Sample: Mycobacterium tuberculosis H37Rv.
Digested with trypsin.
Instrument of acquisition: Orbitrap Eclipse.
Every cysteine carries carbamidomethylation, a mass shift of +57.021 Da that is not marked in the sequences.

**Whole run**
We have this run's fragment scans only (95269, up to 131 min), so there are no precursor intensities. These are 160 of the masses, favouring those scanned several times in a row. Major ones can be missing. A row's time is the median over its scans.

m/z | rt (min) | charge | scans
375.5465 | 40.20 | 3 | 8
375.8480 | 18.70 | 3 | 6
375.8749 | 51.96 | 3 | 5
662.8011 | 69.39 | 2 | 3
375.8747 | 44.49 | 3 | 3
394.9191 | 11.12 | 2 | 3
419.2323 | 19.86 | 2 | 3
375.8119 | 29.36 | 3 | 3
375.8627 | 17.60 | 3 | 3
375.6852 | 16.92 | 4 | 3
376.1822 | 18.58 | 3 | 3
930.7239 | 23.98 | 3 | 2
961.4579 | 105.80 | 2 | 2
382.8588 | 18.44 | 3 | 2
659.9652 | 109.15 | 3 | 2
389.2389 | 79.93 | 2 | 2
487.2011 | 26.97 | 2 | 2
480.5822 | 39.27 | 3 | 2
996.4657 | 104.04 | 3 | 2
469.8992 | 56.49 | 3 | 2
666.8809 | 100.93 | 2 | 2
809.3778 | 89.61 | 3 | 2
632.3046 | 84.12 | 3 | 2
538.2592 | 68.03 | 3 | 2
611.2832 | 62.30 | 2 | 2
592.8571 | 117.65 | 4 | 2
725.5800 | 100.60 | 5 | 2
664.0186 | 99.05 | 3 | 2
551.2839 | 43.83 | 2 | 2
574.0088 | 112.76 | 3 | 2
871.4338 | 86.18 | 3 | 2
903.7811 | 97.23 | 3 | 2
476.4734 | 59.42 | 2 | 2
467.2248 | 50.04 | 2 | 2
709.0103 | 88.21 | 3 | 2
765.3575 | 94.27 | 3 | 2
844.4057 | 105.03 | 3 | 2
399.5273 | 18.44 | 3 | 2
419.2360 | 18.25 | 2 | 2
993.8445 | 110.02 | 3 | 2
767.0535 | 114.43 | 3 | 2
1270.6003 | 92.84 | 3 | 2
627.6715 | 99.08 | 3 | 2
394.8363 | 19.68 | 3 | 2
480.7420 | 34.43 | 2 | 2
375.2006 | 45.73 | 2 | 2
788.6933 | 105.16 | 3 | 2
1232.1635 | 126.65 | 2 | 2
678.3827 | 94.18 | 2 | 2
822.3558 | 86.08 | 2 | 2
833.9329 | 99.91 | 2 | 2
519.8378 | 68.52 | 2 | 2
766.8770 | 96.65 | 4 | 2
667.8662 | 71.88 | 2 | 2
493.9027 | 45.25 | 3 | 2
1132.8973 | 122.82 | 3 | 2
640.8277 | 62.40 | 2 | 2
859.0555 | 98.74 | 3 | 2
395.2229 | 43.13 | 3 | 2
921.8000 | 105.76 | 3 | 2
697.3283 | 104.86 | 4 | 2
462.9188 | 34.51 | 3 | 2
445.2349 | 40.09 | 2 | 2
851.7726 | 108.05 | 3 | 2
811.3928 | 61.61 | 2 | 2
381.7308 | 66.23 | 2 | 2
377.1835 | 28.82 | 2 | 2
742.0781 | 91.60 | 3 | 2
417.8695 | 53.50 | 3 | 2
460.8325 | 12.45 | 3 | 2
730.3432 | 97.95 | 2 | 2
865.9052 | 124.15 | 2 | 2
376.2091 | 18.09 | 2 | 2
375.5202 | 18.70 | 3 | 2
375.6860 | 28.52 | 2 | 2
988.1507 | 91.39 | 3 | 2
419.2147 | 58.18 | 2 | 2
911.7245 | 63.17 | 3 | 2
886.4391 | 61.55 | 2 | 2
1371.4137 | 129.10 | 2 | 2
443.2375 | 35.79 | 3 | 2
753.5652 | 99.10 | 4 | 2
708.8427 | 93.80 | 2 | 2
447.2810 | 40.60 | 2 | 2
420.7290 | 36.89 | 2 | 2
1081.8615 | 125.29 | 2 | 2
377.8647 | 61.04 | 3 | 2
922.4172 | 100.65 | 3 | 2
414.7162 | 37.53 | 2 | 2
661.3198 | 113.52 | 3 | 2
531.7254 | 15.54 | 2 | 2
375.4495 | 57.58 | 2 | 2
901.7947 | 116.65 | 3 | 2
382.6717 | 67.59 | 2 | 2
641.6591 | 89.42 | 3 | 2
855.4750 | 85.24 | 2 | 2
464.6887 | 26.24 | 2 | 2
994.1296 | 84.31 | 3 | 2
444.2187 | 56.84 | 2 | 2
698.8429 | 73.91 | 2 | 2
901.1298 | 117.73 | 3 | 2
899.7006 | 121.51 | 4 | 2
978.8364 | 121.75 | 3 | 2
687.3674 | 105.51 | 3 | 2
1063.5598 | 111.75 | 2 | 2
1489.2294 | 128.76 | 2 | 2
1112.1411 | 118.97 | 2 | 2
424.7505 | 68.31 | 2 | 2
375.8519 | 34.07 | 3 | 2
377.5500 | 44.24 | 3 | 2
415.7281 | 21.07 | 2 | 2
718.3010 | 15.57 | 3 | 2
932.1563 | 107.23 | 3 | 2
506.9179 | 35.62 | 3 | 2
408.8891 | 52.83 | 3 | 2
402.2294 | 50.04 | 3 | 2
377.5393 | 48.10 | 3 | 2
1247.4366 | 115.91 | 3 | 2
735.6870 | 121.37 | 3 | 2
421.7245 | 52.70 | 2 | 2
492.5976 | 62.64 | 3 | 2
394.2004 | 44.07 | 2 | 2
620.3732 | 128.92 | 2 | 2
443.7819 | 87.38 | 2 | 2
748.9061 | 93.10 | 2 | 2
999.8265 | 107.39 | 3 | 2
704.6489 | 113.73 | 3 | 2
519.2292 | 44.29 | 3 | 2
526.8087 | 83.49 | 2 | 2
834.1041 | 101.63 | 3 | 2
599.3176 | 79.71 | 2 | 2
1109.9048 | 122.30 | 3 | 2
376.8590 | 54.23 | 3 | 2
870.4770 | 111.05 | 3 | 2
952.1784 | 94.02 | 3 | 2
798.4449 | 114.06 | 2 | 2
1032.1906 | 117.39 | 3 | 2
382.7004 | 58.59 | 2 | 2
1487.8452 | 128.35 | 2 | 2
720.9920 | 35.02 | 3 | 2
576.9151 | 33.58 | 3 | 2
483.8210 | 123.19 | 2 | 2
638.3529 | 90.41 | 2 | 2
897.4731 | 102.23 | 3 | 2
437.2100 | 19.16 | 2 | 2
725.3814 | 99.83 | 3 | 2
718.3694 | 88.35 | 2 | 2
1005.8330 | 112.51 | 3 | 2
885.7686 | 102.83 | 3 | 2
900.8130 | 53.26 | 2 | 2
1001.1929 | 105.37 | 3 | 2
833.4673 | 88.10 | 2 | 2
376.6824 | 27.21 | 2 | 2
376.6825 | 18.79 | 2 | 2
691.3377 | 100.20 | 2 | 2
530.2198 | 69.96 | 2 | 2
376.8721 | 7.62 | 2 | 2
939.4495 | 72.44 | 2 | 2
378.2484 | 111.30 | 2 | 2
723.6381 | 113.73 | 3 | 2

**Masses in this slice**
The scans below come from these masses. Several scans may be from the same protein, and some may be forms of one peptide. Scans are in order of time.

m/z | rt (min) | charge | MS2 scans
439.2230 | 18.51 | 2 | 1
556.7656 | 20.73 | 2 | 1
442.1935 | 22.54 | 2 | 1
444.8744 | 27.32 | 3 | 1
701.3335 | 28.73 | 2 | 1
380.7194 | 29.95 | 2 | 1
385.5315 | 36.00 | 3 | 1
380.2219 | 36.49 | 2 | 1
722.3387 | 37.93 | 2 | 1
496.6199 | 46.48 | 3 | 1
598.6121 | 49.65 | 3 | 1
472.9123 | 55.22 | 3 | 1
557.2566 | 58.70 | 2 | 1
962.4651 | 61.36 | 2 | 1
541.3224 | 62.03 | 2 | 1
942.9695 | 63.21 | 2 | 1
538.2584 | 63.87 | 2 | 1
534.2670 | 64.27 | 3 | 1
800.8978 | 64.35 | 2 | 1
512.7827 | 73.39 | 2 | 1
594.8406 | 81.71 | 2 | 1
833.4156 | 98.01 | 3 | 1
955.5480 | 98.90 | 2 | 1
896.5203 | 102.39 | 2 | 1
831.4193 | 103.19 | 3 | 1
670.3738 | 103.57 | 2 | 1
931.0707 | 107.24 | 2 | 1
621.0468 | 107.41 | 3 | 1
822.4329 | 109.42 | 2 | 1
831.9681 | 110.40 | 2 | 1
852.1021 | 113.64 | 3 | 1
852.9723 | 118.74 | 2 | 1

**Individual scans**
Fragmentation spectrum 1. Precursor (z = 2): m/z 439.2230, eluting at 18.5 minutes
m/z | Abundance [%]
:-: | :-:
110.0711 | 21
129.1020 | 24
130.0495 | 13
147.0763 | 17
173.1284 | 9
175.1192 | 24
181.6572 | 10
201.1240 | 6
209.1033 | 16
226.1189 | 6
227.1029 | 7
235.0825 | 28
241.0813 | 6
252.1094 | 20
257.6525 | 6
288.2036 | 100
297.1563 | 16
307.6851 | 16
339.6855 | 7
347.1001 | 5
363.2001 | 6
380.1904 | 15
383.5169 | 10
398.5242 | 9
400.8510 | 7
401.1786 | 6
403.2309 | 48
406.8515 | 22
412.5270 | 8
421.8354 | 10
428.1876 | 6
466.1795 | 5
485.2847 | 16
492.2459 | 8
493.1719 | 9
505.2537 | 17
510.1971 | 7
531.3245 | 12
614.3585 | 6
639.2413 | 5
Interpretation: VTDGAASTR, 30%
What each peak is: a(2) at 173.1284, y(1) at 175.1192, b(2) at 201.1240, y(3) at 363.2001
Probably mixed in: NHEEEM(ox)KDLR, 3+, precursor 439.53. Ions: b(2) at 252.1094, y(2) at 288.2036, y(3) at 403.2309, b(4) at 510.1971, y(4) at 531.3245, b(5) at 639.2413

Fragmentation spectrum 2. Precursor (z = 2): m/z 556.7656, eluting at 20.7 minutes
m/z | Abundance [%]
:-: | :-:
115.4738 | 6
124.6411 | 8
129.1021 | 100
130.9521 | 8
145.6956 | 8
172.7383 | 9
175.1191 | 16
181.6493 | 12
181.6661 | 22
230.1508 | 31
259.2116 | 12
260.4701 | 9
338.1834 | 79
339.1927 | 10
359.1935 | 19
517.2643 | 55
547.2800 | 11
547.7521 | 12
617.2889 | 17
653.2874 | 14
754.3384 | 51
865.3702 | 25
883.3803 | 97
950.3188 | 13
Interpretation: TKETAEDYR, 99%
What each peak is: y(1) at 175.1191, b(2) at 230.1508, y(2) at 338.1834, b(3) at 359.1935, y(5) at 653.2874, y(6) at 754.3384, y(7)-H2O at 865.3702, y(7) at 883.3803

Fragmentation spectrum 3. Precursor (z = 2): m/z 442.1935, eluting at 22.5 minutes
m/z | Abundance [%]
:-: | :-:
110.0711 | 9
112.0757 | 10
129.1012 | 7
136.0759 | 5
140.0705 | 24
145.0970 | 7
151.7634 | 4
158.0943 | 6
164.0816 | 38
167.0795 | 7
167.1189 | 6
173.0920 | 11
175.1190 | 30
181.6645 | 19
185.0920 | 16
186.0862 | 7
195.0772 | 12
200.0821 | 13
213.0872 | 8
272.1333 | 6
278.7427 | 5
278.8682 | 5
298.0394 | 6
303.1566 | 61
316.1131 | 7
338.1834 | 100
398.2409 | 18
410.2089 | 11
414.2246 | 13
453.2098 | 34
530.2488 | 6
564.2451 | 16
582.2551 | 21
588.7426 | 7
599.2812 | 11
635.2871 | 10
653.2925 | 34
Compared with scan 2, the neutral mass is about 229.14 Da lighter. The peaks in common include scan 2's y(1), y(2) and y(5).
Interpretation: ETAEDYR, 99%
What each peak is: imm. Y at 136.0759, int. TA-CO at 145.0970, y(1)-NH3 at 158.0943, int. TA at 173.0920, y(1) at 175.1190, b(2)-H2O at 213.0872, int. AED at 316.1131, y(2) at 338.1834, y(3) at 453.2098, y(4)-H2O at 564.2451, y(4) at 582.2551, y(5)-H2O at 635.2871, y(5) at 653.2925

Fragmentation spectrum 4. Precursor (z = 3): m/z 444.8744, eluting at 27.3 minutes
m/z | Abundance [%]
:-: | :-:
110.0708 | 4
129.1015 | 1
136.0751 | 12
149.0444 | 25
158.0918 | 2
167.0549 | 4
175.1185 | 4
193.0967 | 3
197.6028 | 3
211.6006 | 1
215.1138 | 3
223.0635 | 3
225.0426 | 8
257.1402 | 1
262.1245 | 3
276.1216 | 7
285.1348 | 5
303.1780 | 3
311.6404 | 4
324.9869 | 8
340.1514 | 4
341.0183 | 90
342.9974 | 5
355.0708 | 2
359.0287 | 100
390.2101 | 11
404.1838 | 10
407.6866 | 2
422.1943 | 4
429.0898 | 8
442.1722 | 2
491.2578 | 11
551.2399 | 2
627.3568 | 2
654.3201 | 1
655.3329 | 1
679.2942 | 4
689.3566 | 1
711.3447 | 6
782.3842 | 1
Interpretation: HFHEAGYTSAGR, 99%
What each peak is: imm. H at 110.0708, imm. Y at 136.0751, y(1)-NH3 at 158.0918, y(1) at 175.1185, b(3)++ at 211.6006, y(2)-NH3 at 215.1138, a(2) at 257.1402, b(4)++ at 276.1216, b(2) at 285.1348, y(3) at 303.1780, b(5)++ at 311.6404, b(6)++ at 340.1514, y(4) at 390.2101, b(3)-H2O at 404.1838, b(3) at 422.1943, y(5) at 491.2578, b(4) at 551.2399, y(6) at 654.3201, b(6) at 679.2942, y(7) at 711.3447, y(8) at 782.3842

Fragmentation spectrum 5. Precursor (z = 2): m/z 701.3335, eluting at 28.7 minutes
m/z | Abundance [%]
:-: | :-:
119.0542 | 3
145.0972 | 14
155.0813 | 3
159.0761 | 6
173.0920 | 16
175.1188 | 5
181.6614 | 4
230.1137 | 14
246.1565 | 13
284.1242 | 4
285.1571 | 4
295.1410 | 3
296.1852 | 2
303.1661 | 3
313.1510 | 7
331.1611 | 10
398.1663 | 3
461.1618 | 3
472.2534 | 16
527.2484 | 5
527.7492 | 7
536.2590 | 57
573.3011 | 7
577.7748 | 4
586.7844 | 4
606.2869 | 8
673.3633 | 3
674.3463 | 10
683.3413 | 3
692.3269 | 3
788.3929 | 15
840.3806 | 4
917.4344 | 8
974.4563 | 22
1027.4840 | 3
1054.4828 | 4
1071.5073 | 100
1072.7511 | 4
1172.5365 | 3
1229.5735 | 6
Interpretation: TAGTPGENTTPEAR, 99%
What each peak is: a(2) at 145.0972, b(2)-H2O at 155.0813, int. GT at 159.0761, b(2) at 173.0920, y(1) at 175.1188, b(3) at 230.1137, y(2) at 246.1565, int. PGE at 284.1242, a(4) at 303.1661, b(4)-H2O at 313.1510, b(4) at 331.1611, int. PGEN at 398.1663, y(4) at 472.2534, y(10)-H2O++ at 527.2484, y(10)-NH3++ at 527.7492, y(10)++ at 536.2590, y(5) at 573.3011, y(11)-H2O++ at 577.7748, y(11)++ at 586.7844, y(12)-H2O++ at 606.2869, y(6) at 674.3463, prec-H2O++ at 692.3269, y(7) at 788.3929, y(8) at 917.4344, y(9) at 974.4563, b(11) at 1027.4840, y(10)-NH3 at 1054.4828, y(10) at 1071.5073, y(12) at 1229.5735

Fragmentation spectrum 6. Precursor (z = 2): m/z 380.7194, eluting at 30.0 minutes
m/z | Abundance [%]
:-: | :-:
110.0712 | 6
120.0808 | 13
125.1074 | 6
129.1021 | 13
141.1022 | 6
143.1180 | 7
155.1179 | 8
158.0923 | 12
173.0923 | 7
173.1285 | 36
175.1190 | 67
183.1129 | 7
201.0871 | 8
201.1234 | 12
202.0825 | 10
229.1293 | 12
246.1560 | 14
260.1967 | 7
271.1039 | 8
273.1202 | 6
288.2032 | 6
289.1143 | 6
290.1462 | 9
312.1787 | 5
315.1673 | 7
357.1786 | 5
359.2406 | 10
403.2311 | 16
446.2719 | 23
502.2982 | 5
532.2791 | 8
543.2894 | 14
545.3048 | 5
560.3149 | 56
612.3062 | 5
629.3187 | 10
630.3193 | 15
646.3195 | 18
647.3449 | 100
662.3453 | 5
Interpretation: LSNSLAR, 99%
What each peak is: y(1)-NH3 at 158.0923, a(2) at 173.1285, y(1) at 175.1190, b(2)-H2O at 183.1129, b(2) at 201.1234, int. SN at 202.0825, y(2)-NH3 at 229.1293, y(2) at 246.1560, int. SNS-H2O at 271.1039, int. SNS at 289.1143, b(3) at 315.1673, y(3) at 359.2406, y(4) at 446.2719, y(5)-NH3 at 543.2894, y(5) at 560.3149, y(6)-NH3 at 630.3193, y(6) at 647.3449

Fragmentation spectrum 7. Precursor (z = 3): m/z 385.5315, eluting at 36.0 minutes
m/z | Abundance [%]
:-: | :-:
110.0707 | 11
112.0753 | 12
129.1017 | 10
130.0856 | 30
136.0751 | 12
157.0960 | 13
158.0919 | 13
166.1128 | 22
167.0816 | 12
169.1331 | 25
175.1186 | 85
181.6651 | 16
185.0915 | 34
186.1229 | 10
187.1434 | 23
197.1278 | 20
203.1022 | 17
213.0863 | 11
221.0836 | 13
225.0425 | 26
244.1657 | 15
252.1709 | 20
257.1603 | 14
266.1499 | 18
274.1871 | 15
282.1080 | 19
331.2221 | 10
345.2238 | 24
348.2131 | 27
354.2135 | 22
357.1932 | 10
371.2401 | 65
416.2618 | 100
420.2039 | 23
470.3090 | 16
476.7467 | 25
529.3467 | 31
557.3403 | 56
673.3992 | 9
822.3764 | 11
Interpretation: TTLTEYDRR, 98%
What each peak is: imm. Y at 136.0751, y(1)-NH3 at 158.0919, y(2)++ at 166.1128, y(1) at 175.1186, b(2)-H2O at 185.0915, b(2) at 203.1022, y(2) at 331.2221, y(6)++ at 420.2039, y(7)++ at 476.7467, y(6)-NH3 at 822.3764

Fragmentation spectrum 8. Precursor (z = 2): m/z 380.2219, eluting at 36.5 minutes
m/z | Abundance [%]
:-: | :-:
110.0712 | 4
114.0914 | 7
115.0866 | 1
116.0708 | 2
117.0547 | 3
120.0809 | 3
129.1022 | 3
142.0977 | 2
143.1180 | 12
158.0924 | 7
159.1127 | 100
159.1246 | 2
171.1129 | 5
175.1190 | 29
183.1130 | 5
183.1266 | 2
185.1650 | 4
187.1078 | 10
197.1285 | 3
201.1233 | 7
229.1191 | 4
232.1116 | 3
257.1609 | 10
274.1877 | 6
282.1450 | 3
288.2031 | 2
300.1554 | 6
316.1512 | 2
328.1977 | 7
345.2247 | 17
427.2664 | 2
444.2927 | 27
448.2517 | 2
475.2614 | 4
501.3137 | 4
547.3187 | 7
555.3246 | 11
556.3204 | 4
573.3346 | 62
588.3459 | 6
Interpretation: SVEVAVR, 99%
What each peak is: int. VA-CO at 143.1180, y(1)-NH3 at 158.0924, a(2) at 159.1127, int. VA at 171.1129, y(1) at 175.1190, b(2) at 187.1078, int. VE-CO at 201.1233, int. VE at 229.1191, y(2)-NH3 at 257.1609, y(2) at 274.1877, int. EVA-H2O at 282.1450, int. EVA at 300.1554, b(3) at 316.1512, y(3)-NH3 at 328.1977, y(3) at 345.2247, y(4)-NH3 at 427.2664, y(4) at 444.2927, y(5)-H2O at 555.3246, y(5) at 573.3346

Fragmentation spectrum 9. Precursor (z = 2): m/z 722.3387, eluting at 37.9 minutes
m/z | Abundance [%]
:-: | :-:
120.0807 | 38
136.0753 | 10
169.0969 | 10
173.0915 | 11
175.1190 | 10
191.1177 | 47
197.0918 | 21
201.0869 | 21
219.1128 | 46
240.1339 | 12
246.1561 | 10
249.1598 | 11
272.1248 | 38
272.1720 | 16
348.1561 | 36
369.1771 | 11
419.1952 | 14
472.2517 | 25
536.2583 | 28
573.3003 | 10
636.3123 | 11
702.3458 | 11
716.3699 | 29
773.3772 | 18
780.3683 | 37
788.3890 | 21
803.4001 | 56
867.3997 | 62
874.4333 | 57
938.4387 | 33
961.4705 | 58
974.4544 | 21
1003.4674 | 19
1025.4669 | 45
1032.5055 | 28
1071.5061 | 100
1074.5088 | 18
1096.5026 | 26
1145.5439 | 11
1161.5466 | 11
Compared with scan 5, the neutral mass is about 42.01 Da heavier. Recurring here: scan 5's y(1), y(2), y(4), y(5), y(7), y(9), y(10) and y(10)++. Moved by the same mass: scan 5's b(3) to 272.1248.
Interpretation: (ac)-TAGTPGENTTPEAR, 99%
What each peak is: y(1) at 175.1190, b(2)-H2O at 197.0918, y(2) at 246.1561, b(3) at 272.1248, y(4) at 472.2517, y(10)++ at 536.2583, y(5) at 573.3003, y(7) at 788.3890, y(9) at 974.4544, y(10) at 1071.5061
Probably mixed in: EAPAAETATAEEPR, 2+, precursor 721.84. Ions: b(2) at 201.0869, y(2) at 272.1720, b(4) at 369.1771, y(6) at 702.3458, y(7) at 773.3772, y(9) at 1003.4674, y(10) at 1074.5088, y(11) at 1145.5439

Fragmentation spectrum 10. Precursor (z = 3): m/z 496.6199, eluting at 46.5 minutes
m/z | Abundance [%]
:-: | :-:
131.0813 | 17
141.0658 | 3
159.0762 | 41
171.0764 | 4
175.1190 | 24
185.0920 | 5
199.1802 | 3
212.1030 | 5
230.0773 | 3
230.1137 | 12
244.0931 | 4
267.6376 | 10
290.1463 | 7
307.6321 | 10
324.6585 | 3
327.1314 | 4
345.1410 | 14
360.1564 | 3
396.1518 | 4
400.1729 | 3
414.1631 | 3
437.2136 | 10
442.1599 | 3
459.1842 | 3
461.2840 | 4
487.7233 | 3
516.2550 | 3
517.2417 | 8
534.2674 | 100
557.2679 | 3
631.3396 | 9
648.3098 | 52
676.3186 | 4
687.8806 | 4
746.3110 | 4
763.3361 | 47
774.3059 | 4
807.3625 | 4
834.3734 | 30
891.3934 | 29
Interpretation: LITGRPDNPHLVR, 90%
What each peak is: y(1) at 175.1190, a(2) at 199.1802, y(11)++ at 631.3396, y(12)++ at 687.8806
Probably mixed in: TGADNPFDR, 2+, precursor 496.72. Ions: b(2) at 159.0762, b(3) at 230.1137, y(2) at 290.1463, b(4) at 345.1410, y(3) at 437.2136, b(5) at 459.1842, y(4) at 534.2674, y(5) at 648.3098, y(6) at 763.3361, y(7) at 834.3734, y(8) at 891.3934

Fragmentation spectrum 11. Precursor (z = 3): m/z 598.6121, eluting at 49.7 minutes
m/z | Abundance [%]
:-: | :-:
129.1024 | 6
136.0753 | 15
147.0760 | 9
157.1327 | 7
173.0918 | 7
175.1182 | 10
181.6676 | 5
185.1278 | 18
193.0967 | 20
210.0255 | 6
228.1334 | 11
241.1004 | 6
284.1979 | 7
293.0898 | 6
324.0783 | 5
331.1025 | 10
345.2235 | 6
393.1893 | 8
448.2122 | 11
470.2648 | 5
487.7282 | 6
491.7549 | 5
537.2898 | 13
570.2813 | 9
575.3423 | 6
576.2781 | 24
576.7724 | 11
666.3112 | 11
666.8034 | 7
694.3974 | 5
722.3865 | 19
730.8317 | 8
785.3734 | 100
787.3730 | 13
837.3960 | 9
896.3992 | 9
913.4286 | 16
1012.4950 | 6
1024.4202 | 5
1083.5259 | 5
Interpretation: GYLELDEHDGQPQHR, 99%
What each peak is: imm. Y at 136.0753, y(1) at 175.1182, a(2) at 193.0967, y(8)++ at 487.7282, y(4) at 537.2898, y(11)++ at 666.3112, y(12)++ at 730.8317, y(13)++ at 787.3730, y(7) at 837.3960

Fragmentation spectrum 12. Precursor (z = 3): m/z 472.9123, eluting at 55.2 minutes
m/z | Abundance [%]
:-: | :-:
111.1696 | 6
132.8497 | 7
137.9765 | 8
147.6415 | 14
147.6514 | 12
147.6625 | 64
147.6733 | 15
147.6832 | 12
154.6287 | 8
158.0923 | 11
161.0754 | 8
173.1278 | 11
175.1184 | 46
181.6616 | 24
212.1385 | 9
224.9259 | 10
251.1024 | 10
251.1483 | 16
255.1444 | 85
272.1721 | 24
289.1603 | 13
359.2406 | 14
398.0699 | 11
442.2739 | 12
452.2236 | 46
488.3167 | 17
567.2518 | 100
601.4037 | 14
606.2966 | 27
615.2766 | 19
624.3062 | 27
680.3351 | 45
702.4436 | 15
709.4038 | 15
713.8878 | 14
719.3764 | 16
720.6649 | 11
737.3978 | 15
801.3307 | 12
Interpretation: IHGATGSLIDYNR, 99%
What each peak is: y(1)-NH3 at 158.0923, y(1) at 175.1184, b(2) at 251.1483, y(2) at 289.1603, y(3) at 452.2236, y(4) at 567.2518, b(7)-H2O at 606.2966, b(7) at 624.3062, y(5) at 680.3351, b(8)-H2O at 719.3764, b(8) at 737.3978

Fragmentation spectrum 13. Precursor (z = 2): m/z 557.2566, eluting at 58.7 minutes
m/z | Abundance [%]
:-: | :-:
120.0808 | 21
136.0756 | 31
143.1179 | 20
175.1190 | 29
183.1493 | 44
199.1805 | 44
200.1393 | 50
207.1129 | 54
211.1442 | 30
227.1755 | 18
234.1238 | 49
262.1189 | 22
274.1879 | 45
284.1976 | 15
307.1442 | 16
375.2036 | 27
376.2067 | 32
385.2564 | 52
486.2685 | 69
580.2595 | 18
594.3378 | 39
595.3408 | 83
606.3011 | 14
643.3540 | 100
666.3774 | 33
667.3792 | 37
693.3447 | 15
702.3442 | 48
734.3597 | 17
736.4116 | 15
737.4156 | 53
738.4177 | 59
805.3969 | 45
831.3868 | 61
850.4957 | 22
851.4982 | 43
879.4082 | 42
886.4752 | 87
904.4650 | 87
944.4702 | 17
Interpretation: AYGELAAMCK, 90%
What each peak is: imm. Y at 136.0756, a(2) at 207.1129, y(2) at 307.1442, y(5) at 580.2595, y(6) at 693.3447, y(8) at 879.4082
Probably mixed in: GLIETDPDVR, 2+, precursor 557.79. Ions: y(1) at 175.1190, y(2) at 274.1879, b(3) at 284.1976, y(4) at 486.2685, y(6) at 702.3442, y(7) at 831.3868, y(8) at 944.4702

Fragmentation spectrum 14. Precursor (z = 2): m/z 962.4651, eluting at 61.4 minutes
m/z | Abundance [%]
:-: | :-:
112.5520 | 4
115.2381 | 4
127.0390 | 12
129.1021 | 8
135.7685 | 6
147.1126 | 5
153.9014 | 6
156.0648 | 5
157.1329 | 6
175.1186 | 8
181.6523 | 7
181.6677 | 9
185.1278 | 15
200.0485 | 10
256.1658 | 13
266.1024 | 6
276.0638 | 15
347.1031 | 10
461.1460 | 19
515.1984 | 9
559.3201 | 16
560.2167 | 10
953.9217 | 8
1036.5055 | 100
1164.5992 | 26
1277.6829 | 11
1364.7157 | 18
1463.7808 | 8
Interpretation: CDANVSLKPAGTTEFGTR, 90%
What each peak is: y(1) at 175.1186, b(2) at 276.0638, b(3) at 347.1031, b(4) at 461.1460, b(5) at 560.2167, y(10) at 1036.5055, y(11) at 1164.5992, y(12) at 1277.6829, y(13) at 1364.7157, y(14) at 1463.7808

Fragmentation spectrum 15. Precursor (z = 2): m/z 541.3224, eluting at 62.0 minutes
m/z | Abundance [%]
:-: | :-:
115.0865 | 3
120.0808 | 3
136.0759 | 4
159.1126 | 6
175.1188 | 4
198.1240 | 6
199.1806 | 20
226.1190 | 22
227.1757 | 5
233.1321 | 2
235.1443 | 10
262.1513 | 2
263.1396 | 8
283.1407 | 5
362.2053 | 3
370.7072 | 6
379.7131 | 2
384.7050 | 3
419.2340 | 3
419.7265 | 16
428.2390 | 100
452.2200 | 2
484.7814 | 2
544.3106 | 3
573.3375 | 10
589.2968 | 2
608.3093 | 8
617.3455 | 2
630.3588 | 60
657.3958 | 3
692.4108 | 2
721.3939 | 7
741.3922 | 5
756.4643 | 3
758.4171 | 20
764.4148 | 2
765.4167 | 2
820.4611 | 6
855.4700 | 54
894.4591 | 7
Interpretation: LLPQGPTLSR, 99%
What each peak is: y(1) at 175.1188, int. PQ-CO at 198.1240, a(2) at 199.1806, int. PQ at 226.1190, b(2) at 227.1757, y(2) at 262.1513, int. PQG at 283.1407, y(7)-H2O++ at 370.7072, y(7)++ at 379.7131, y(8)-H2O++ at 419.2340, y(8)-NH3++ at 419.7265, y(8)++ at 428.2390, y(9)++ at 484.7814, y(5) at 573.3375, y(6) at 630.3588, y(7)-NH3 at 741.3922, y(7) at 758.4171, y(8) at 855.4700
Probably mixed in: VYVIGVGM(ox)TK, 2+, precursor 541.80. Ions: b(2) at 263.1396, b(3) at 362.2053, y(4) at 452.2200, y(6) at 608.3093, y(7) at 721.3939, y(8) at 820.4611

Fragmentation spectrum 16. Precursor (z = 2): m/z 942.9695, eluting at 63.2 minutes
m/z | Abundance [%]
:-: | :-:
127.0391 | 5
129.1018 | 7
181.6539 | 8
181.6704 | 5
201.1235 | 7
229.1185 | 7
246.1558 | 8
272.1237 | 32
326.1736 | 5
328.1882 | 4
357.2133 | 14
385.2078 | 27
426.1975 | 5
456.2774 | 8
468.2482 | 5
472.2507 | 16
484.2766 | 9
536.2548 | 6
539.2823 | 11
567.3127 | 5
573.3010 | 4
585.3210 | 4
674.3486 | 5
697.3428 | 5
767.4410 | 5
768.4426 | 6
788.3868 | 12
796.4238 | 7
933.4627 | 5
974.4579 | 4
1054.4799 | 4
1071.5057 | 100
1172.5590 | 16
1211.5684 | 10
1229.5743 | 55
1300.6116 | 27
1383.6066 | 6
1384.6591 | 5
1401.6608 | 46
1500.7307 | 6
Against scan 5, the neutral mass is about 483.27 Da heavier. Recurring here: scan 5's y(4), y(5), y(6), y(7), y(9), y(10), y(10)++ and y(12).
Interpretation: GVDLVTAGTPGENTTPEAR, 99%
What each peak is: a(2) at 129.1018, int. VT at 201.1235, int. DL at 229.1185, y(2) at 246.1558, b(3) at 272.1237, int. VDL at 328.1882, a(4) at 357.2133, b(4) at 385.2078, y(4) at 472.2507, b(5) at 484.2766, y(10)++ at 536.2548, b(6)-H2O at 567.3127, y(5) at 573.3010, b(6) at 585.3210, y(6) at 674.3486, y(7) at 788.3868, b(9)-H2O at 796.4238, y(9) at 974.4579, y(10)-NH3 at 1054.4799, y(10) at 1071.5057, y(11) at 1172.5590, y(12) at 1229.5743, y(13) at 1300.6116, y(14) at 1401.6608, y(15) at 1500.7307

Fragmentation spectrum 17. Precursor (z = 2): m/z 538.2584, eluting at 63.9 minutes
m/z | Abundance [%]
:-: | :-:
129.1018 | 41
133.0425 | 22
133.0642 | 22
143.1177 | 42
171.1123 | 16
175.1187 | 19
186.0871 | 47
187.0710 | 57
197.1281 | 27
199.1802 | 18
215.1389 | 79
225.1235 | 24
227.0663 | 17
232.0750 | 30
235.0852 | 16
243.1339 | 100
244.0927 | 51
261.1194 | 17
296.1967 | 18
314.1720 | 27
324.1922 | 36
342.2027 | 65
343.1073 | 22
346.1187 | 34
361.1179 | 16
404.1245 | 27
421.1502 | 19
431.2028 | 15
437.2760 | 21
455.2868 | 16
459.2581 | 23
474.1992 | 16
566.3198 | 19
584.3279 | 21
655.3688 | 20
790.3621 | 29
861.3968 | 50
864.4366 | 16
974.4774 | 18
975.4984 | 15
Interpretation: ELVLEACGQG, 99%
What each peak is: imm. C(cam) at 133.0425, y(2)-H2O at 186.0871, y(2)-NH3 at 187.0710, a(2) at 215.1389, b(2)-H2O at 225.1235, int. AC at 232.0750, b(2) at 243.1339, y(3)-NH3 at 244.0927, y(3) at 261.1194, int. LEA at 314.1720, b(3)-H2O at 324.1922, b(3) at 342.2027, int. EAC-H2O at 343.1073, int. CGQ at 346.1187, int. EAC at 361.1179, y(4)-NH3 at 404.1245, y(4) at 421.1502, b(4)-H2O at 437.2760, b(4) at 455.2868, int. LEAC at 474.1992, b(5)-H2O at 566.3198, b(5) at 584.3279, b(6) at 655.3688

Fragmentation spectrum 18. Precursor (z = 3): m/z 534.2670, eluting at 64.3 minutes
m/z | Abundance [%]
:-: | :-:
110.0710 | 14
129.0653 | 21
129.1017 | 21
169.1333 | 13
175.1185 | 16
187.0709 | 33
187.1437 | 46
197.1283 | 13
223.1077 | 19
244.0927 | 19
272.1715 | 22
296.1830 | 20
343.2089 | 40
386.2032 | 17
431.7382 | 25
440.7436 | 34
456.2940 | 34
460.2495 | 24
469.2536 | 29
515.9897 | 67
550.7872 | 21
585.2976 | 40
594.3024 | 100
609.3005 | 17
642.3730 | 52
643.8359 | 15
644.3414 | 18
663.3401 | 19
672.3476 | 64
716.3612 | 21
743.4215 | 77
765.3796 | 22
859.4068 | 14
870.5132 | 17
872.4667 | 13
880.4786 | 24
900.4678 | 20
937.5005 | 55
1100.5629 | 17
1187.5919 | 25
Interpretation: AGEGVSYGHTWIAPR, 99%
What each peak is: imm. H at 110.0710, b(2) at 129.0653, y(1) at 175.1185, int. GE at 187.0709, int. GEG at 244.0927, y(2) at 272.1715, y(3) at 343.2089, y(7)-H2O++ at 431.7382, y(7)++ at 440.7436, y(4) at 456.2940, y(8)-H2O++ at 460.2495, y(8)++ at 469.2536, y(9)++ at 550.7872, y(10)-H2O++ at 585.2976, y(10)++ at 594.3024, y(5) at 642.3730, y(11)++ at 643.8359, y(11)++ 13C at 644.3414, y(12)-H2O++ at 663.3401, y(12)++ at 672.3476, y(6) at 743.4215, y(14)++ at 765.3796, y(7) at 880.4786, y(8) at 937.5005, y(9) at 1100.5629, y(10) at 1187.5919

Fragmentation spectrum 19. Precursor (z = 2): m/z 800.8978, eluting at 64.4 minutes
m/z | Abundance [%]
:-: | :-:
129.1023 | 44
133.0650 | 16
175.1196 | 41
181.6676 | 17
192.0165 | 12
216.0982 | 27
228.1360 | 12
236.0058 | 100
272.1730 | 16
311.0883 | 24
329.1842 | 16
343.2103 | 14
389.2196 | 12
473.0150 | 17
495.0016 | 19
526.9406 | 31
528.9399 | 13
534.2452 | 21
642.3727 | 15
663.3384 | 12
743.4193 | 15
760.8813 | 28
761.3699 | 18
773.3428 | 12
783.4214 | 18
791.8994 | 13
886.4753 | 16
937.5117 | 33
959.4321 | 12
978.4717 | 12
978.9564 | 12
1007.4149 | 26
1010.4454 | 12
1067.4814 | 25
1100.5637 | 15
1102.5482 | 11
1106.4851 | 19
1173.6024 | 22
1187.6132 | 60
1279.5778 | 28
Same neutral mass as scan 18, at another charge and at about the same time. Shared peaks include that scan's y(1), y(2), y(3), y(5), y(6), y(8), y(9) and y(10).
Interpretation: AGEGVSYGHTWIAPR, 99%
What each peak is: y(1) at 175.1196, y(2) at 272.1730, y(3) at 343.2103, y(5) at 642.3727, y(12)-H2O++ at 663.3384, y(6) at 743.4193, prec-H2O++ at 791.8994, y(8) at 937.5117, b(10) at 959.4321, y(9) at 1100.5637, y(10) at 1187.6132

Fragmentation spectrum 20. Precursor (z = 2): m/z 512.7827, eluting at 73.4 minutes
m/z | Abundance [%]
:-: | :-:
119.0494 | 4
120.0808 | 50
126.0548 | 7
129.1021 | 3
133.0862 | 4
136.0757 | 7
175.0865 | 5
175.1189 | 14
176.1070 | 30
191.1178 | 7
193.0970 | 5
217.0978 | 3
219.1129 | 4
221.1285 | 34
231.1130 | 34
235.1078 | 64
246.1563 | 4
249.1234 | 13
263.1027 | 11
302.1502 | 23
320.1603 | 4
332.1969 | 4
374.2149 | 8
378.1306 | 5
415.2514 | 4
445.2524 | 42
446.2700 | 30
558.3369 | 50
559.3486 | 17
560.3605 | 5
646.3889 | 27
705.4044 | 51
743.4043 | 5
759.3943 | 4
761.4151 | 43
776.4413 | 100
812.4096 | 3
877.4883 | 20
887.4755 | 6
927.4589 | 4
Interpretation: FTAFLAQAR, 99%
What each peak is: imm. F at 120.0808, y(1) at 175.1189, int. AF-CO at 191.1178, int. AF at 219.1129, a(2) at 221.1285, b(2)-H2O at 231.1130, y(2) at 246.1563, b(2) at 249.1234, b(3)-H2O at 302.1502, b(3) at 320.1603, int. AFL at 332.1969, y(3) at 374.2149, y(4) at 445.2524, y(5) at 558.3369, y(6) at 705.4044, y(7) at 776.4413, y(8) at 877.4883
Probably mixed in: DFDSLGTLR, 2+, precursor 512.26. Ions: b(2) at 263.1027, b(3) at 378.1306, y(4) at 446.2700, y(6) at 646.3889, y(7) at 761.4151

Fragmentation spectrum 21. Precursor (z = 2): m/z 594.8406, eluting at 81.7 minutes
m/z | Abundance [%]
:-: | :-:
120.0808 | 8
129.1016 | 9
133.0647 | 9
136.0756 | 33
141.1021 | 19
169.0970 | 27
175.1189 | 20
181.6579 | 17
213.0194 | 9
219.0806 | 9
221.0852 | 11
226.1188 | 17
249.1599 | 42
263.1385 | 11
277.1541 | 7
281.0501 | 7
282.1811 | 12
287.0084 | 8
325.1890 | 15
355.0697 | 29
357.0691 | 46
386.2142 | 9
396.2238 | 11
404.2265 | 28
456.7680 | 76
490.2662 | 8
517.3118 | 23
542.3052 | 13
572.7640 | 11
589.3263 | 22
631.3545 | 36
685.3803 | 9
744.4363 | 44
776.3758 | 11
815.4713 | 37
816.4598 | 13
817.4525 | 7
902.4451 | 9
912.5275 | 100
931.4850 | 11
Interpretation: LYPALNLASAR, 99%
What each peak is: imm. Y at 136.0756, int. PA-CO at 141.1021, int. PA at 169.0970, y(1) at 175.1189, a(2) at 249.1599, b(2) at 277.1541, int. PAL at 282.1811, y(4)-H2O at 386.2142, int. PALN at 396.2238, y(4) at 404.2265, y(9)++ at 456.7680, y(5) at 517.3118, y(6) at 631.3545, y(7) at 744.4363, y(8) at 815.4713, y(9) at 912.5275

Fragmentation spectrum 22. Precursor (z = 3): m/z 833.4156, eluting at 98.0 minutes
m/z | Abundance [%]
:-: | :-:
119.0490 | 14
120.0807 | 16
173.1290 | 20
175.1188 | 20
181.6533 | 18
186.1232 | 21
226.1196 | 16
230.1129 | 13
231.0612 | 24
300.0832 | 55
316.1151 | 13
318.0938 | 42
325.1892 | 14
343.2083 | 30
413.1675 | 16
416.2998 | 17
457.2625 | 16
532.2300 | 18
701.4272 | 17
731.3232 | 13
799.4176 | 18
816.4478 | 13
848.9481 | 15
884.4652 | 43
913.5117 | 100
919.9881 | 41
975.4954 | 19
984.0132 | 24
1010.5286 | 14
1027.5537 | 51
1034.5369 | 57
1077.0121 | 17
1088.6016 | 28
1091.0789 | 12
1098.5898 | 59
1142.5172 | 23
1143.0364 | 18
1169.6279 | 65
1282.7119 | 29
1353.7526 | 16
Interpretation: DDSLTQAAVDEALAANPDVADKIR, 99%
What each peak is: y(1) at 175.1188, int. TQ at 230.1129, b(2) at 231.0612, b(3)-H2O at 300.0832, int. DEA at 316.1151, b(3) at 318.0938, b(4)-H2O at 413.1675, y(3) at 416.2998, y(8)++ at 457.2625, b(5) at 532.2300, y(6) at 701.4272, b(7) at 731.3232, y(15)++ at 799.4176, y(16)++ at 848.9481, y(17)++ at 884.4652, y(8) at 913.5117, y(18)++ at 919.9881, y(19)-NH3++ at 975.4954, y(19)++ at 984.0132, y(9)-NH3 at 1010.5286, y(9) at 1027.5537, y(20)++ at 1034.5369, y(21)++ at 1091.0789, y(10) at 1098.5898, y(11) at 1169.6279, y(12) at 1282.7119, y(13) at 1353.7526

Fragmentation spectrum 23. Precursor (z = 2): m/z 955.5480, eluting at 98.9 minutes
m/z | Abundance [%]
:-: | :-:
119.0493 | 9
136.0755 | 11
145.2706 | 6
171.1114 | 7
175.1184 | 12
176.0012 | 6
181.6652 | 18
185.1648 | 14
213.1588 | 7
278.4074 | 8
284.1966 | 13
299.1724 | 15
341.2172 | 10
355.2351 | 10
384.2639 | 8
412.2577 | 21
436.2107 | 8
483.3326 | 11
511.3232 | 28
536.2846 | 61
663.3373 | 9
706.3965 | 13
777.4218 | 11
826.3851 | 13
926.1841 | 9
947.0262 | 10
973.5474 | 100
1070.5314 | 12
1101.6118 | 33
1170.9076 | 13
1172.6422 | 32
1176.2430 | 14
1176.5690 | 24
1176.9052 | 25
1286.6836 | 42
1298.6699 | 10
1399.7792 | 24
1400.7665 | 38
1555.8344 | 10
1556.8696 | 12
Interpretation: AVLAGVLNAQPVAGIPTYR, 99%
What each peak is: imm. Y at 136.0755, b(2) at 171.1114, y(1) at 175.1184, int. VL-CO at 185.1648, int. VL at 213.1588, b(3) at 284.1966, int. LNA at 299.1724, int. VLAG at 341.2172, b(4) at 355.2351, b(5) at 412.2577, a(6) at 483.3326, b(6) at 511.3232, y(4) at 536.2846, y(6) at 706.3965, y(7) at 777.4218, prec-NH3++ at 947.0262, y(9) at 973.5474, y(10) at 1101.6118, y(11) at 1172.6422, y(12) at 1286.6836, y(13) at 1399.7792, y(15) at 1555.8344

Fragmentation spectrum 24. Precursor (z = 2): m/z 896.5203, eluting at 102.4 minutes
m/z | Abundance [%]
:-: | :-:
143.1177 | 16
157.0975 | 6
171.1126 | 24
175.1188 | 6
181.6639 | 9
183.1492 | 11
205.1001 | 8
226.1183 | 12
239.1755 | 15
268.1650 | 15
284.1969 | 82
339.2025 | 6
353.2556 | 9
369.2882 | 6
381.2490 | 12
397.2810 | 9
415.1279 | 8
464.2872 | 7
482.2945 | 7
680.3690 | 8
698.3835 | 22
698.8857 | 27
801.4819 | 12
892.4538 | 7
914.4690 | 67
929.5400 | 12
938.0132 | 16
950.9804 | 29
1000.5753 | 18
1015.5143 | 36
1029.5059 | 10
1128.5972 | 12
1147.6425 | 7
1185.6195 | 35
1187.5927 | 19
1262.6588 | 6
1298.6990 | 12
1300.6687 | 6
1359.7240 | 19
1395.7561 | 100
Interpretation: AVLLPLGLTPEQVSQAR, 99%
What each peak is: a(2) at 143.1177, b(2) at 171.1126, y(1) at 175.1188, int. PLG at 268.1650, b(3) at 284.1969, a(4) at 369.2882, int. LPLG at 381.2490, b(4) at 397.2810, int. PLGLT at 482.2945, y(13)++ at 698.3835, y(13)++ 13C at 698.8857, y(8) at 914.4690, y(9) at 1015.5143, y(10) at 1128.5972, y(11) at 1185.6195, y(12) at 1298.6990, y(13) at 1395.7561

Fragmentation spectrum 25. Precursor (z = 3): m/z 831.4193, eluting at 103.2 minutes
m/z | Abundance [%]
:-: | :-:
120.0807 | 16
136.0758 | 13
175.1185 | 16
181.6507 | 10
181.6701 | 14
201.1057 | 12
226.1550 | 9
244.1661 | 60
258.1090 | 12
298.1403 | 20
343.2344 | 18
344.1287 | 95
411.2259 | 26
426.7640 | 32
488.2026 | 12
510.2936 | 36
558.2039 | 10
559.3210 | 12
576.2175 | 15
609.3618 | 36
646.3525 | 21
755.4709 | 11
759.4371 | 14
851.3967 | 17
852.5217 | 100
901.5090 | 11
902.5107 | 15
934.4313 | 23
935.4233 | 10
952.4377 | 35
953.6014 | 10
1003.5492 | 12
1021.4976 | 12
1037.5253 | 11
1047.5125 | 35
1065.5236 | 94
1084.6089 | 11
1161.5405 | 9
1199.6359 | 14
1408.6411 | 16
Interpretation: ADALVEHDTLPMDMTPAELVVPK, 90%
What each peak is: y(2)-H2O at 226.1550, y(2) at 244.1661, b(3) at 258.1090, int. PAE at 298.1403, y(3) at 343.2344, int. PMD at 344.1287, int. PAEL at 411.2259, y(8)++ at 426.7640, int. PAELV at 510.2936, int. PMDMT at 576.2175, int. PAELVV at 609.3618, y(7) at 755.4709, b(8) at 851.3967, y(8) at 852.5217, b(9)-H2O at 934.4313, b(9) at 952.4377, a(10) at 1037.5253, b(10)-H2O at 1047.5125, b(10) at 1065.5236, y(10) at 1084.6089, y(11) at 1199.6359, b(13) at 1408.6411

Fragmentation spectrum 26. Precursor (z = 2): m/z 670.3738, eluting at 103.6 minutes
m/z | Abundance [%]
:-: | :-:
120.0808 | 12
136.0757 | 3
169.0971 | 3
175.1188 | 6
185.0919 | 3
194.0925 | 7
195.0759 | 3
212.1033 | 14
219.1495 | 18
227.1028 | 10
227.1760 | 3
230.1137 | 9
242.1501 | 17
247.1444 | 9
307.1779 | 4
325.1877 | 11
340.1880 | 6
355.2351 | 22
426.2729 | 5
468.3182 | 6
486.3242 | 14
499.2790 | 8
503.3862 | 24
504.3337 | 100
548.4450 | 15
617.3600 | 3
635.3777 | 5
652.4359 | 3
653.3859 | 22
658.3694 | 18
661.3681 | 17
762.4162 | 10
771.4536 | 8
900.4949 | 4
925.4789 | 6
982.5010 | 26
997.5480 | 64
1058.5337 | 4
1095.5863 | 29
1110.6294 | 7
Interpretation: QTIPELPWLSR, 99%
What each peak is: y(1) at 175.1188, b(2)-H2O at 212.1033, b(2) at 230.1137, b(3)-H2O at 325.1877, int. IPE at 340.1880, y(8)++ at 499.2790, y(5) at 658.3694, prec-H2O++ at 661.3681, y(6) at 771.4536, y(7) at 900.4949, y(8) at 997.5480, y(9) at 1110.6294

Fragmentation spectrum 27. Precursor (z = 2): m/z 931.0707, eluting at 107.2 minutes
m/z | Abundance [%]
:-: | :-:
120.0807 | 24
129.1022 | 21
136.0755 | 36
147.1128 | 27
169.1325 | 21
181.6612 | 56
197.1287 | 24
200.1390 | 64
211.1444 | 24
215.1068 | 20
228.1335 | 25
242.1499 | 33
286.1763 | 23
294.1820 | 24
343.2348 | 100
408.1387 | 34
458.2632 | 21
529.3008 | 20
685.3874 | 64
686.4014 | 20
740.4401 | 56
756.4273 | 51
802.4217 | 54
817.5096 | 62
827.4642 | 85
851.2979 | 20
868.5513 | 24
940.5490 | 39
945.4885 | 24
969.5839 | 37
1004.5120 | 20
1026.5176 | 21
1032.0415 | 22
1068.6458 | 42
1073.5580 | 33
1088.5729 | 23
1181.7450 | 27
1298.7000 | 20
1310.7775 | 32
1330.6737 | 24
Interpretation: AGVPLIEIVTKPIVGAGAR, 90%
What each peak is: a(3) at 200.1390, b(3) at 228.1335, y(8) at 740.4401, y(16)++ at 817.5096, y(9) at 868.5513, y(10) at 969.5839, y(11) at 1068.6458, y(12) at 1181.7450, y(13) at 1310.7775

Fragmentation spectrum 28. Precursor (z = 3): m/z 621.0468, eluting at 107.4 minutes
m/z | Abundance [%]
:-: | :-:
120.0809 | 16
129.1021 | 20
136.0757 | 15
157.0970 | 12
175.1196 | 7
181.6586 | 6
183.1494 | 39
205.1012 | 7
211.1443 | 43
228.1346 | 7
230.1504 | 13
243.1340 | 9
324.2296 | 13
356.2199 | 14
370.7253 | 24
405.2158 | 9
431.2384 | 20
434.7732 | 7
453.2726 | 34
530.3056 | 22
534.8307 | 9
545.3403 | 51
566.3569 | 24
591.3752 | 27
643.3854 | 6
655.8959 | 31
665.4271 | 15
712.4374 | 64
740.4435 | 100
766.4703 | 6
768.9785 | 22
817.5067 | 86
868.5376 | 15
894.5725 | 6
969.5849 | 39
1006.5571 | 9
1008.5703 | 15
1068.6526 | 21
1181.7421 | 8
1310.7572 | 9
The same neutral mass as scan 27, in a different charge state and at about the same time. Recurring here: that scan's b(3), y(8), y(9), y(10), y(11), y(12) and y(16)++.
Interpretation: AGVPLIEIVTKPIVGAGAR, 99%
What each peak is: int. GV-CO at 129.1021, int. GV at 157.0970, y(1) at 175.1196, int. PL-CO at 183.1494, int. PL at 211.1443, b(3) at 228.1346, int. TK at 230.1504, int. IE at 243.1340, int. PLI at 324.2296, int. LIE at 356.2199, y(8)++ at 370.7253, y(5) at 431.2384, y(9)++ at 434.7732, int. PLIE at 453.2726, y(6) at 530.3056, y(11)++ at 534.8307, y(16)+++ at 545.3403, int. PLIEI at 566.3569, y(12)++ at 591.3752, y(7) at 643.3854, y(13)++ at 655.8959, int. PLIEIV at 665.4271, y(14)++ at 712.4374, y(8) at 740.4435, y(15)++ at 768.9785, y(16)++ at 817.5067, y(9) at 868.5376, y(10) at 969.5849, y(11) at 1068.6526, y(12) at 1181.7421

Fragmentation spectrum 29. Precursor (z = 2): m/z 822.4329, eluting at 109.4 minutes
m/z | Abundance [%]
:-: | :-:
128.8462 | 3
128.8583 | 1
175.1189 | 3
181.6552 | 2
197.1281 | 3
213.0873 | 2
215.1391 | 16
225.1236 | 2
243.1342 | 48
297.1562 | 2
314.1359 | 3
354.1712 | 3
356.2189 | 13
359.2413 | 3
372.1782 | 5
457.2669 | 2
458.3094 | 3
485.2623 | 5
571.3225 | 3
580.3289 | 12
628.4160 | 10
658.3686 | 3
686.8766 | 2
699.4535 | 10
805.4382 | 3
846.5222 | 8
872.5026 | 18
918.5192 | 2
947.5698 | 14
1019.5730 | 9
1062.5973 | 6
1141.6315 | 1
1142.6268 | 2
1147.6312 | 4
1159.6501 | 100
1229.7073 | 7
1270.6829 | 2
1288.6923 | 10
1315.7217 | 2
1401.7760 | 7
Interpretation: N(deam)GVGPAQFPAMLTALR, 85%
What each peak is: y(1) at 175.1189, y(3) at 359.2413, y(12)++ at 658.3686, y(13)++ at 686.8766, y(8) at 872.5026, y(9) at 1019.5730, y(10) at 1147.6312, y(12) at 1315.7217

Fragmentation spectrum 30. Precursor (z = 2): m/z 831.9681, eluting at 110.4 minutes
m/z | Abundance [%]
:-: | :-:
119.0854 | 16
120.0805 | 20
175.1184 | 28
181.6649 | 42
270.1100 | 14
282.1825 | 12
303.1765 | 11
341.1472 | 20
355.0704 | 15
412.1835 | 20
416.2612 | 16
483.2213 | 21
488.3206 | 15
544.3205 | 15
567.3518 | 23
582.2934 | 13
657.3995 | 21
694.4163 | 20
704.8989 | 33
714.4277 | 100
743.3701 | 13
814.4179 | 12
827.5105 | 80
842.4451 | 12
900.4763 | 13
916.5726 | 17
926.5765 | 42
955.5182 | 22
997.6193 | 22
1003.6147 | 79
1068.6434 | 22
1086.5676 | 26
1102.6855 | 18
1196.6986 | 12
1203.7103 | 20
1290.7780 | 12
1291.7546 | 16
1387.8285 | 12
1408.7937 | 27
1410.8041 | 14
Interpretation: TSSPSTVSTTLLSILR, 99%
What each peak is: y(1) at 175.1184, y(4) at 488.3206, y(13)++ at 694.4163, y(8) at 916.5726, y(9) at 1003.6147, y(10) at 1102.6855, y(11) at 1203.7103, y(12) at 1290.7780, y(13) at 1387.8285

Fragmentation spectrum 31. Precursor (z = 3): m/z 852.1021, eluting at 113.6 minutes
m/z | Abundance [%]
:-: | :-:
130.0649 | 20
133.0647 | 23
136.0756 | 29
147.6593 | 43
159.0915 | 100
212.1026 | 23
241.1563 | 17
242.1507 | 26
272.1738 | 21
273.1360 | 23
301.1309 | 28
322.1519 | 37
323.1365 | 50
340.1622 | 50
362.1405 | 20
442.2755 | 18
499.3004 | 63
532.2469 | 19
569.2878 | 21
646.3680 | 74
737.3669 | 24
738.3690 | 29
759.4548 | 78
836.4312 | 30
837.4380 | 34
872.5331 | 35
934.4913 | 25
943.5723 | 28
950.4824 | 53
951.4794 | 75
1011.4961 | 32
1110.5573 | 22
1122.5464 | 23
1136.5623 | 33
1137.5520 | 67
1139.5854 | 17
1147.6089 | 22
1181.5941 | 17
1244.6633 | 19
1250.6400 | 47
Interpretation: M(ox)VDLGPGPLDVAEGDEAILFGPGIR, 99%
What each peak is: int. GPG at 212.1026, b(3) at 362.1405, y(4) at 442.2755, y(5) at 499.3004, b(5) at 532.2469, y(6) at 646.3680, y(7) at 759.4548, y(8) at 872.5331, y(9) at 943.5723, b(10) at 1011.4961, b(11) at 1110.5573, b(12) at 1181.5941, y(12) at 1244.6633

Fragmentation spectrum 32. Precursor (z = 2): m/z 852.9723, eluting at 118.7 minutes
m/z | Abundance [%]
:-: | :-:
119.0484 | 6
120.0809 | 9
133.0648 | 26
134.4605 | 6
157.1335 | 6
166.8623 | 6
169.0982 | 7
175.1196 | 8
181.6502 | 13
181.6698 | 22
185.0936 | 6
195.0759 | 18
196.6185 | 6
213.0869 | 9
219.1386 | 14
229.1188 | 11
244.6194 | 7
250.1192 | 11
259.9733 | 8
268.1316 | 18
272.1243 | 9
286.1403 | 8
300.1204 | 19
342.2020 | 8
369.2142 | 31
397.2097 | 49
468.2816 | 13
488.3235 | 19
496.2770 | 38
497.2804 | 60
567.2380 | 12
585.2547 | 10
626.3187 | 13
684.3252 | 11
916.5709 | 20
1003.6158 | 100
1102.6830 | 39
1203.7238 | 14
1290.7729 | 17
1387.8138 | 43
Against scan 30, this peptide measures about 42.01 Da heavier. Recurring here: that scan's y(1), y(4), y(8), y(9), y(10), y(11), y(12) and y(13).
Interpretation: (ac)-TSSPSTVSTTLLSILR, 99%
What each peak is: y(1) at 175.1196, int. SP at 185.0936, b(2)-H2O at 213.0869, int. PST-H2O at 268.1316, int. SSP at 272.1243, int. PST at 286.1403, b(3)-H2O at 300.1204, y(4) at 488.3235, b(6)-H2O at 585.2547, b(7)-H2O at 684.3252, y(8) at 916.5709, y(9) at 1003.6158, y(10) at 1102.6830, y(11) at 1203.7238, y(12) at 1290.7729, y(13) at 1387.8138

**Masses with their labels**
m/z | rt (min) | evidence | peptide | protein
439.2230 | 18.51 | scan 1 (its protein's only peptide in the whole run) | VTDGAASTR (only a guess) | Uncharacterized protein (A0A0T7M170), if the peptide is right (rests on one peptide)
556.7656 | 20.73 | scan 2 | TKETAEDYR | gatB
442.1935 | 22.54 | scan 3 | ETAEDYR | gatB
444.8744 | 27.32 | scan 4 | HFHEAGYTSAGR | gatB
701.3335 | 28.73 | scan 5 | TAGTPGENTTPEAR | phoP
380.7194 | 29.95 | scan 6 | LSNSLAR | gatB
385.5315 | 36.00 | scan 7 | TTLTEYDRR | Rv0495c
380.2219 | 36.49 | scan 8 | SVEVAVR | gatB
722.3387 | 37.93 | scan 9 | (ac)-TAGTPGENTTPEAR | phoP
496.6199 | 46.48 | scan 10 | LITGRPDNPHLVR | eccB5
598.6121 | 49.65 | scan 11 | GYLELDEHDGQPQHR | Rv0495c
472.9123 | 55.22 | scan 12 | IHGATGSLIDYNR | gatB
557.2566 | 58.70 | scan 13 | AYGELAAMCK | Rv0495c
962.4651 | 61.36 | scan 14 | CDANVSLKPAGTTEFGTR | gatB
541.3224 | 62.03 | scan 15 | LLPQGPTLSR | eccB5
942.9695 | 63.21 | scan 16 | GVDLVTAGTPGENTTPEAR | phoP
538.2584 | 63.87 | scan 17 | ELVLEACGQG | gatB
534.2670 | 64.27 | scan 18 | AGEGVSYGHTWIAPR | alr
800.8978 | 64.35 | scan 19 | AGEGVSYGHTWIAPR | alr
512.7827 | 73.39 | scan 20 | FTAFLAQAR | alr
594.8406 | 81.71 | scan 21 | LYPALNLASAR | eccB5
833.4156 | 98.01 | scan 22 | DDSLTQAAVDEALAANPDVADKIR | gatB
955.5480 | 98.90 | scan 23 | AVLAGVLNAQPVAGIPTYR | Rv1333
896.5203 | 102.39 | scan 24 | AVLLPLGLTPEQVSQAR | eccB5
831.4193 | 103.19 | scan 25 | ADALVEHDTLPMDMTPAELVVPK | eccB5
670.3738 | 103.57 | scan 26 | QTIPELPWLSR | gatB
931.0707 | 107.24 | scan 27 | AGVPLIEIVTKPIVGAGAR | gatB
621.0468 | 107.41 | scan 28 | AGVPLIEIVTKPIVGAGAR | gatB
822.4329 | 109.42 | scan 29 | N(deam)GVGPAQFPAMLTALR | alr
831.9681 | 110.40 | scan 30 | TSSPSTVSTTLLSILR | mbtL
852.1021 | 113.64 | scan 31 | M(ox)VDLGPGPLDVAEGDEAILFGPGIR | alr
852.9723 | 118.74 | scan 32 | (ac)-TSSPSTVSTTLLSILR | mbtL

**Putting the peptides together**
- Scans 2, 3, 4, 6, 8, 12, 14, 17, 22, 26, 27 and 28: 11 peptides of Aspartyl/glutamyl-tRNA(Asn/Gln) amidotransferase subunit B (gatB, P9WN61). These scans cover residues 163-194, 227-244, 255-261, 283-303, 325-335, 415-421, 448-471 and 500-509 of its 509 residues.
- Scans 5, 9 and 16: 2 peptides of Possible two component system response transcriptional positive regulator PhoP (phoP, P71814). These scans cover residues 4-22 of its 247 residues.
- Scans 7, 11 and 13: 3 peptides of Probable redox regulatory protein Rv0495c (Rv0495c, P9WKU5). These scans cover residues 139-153, 219-227 and 269-278 of its 296 residues.
- Scans 10, 15, 21, 24 and 25: 5 peptides of ESX-5 secretion system ATPase EccB5 (eccB5, P9WNQ9). These scans cover residues 104-127, 226-242 and 474-506 of its 506 residues.
- Scans 18, 19, 20, 29 and 31: 4 peptides of Alanine racemase (alr, P9WQA9). These scans cover residues 141-156, 191-199, 265-279 and 323-347 of its 384 residues.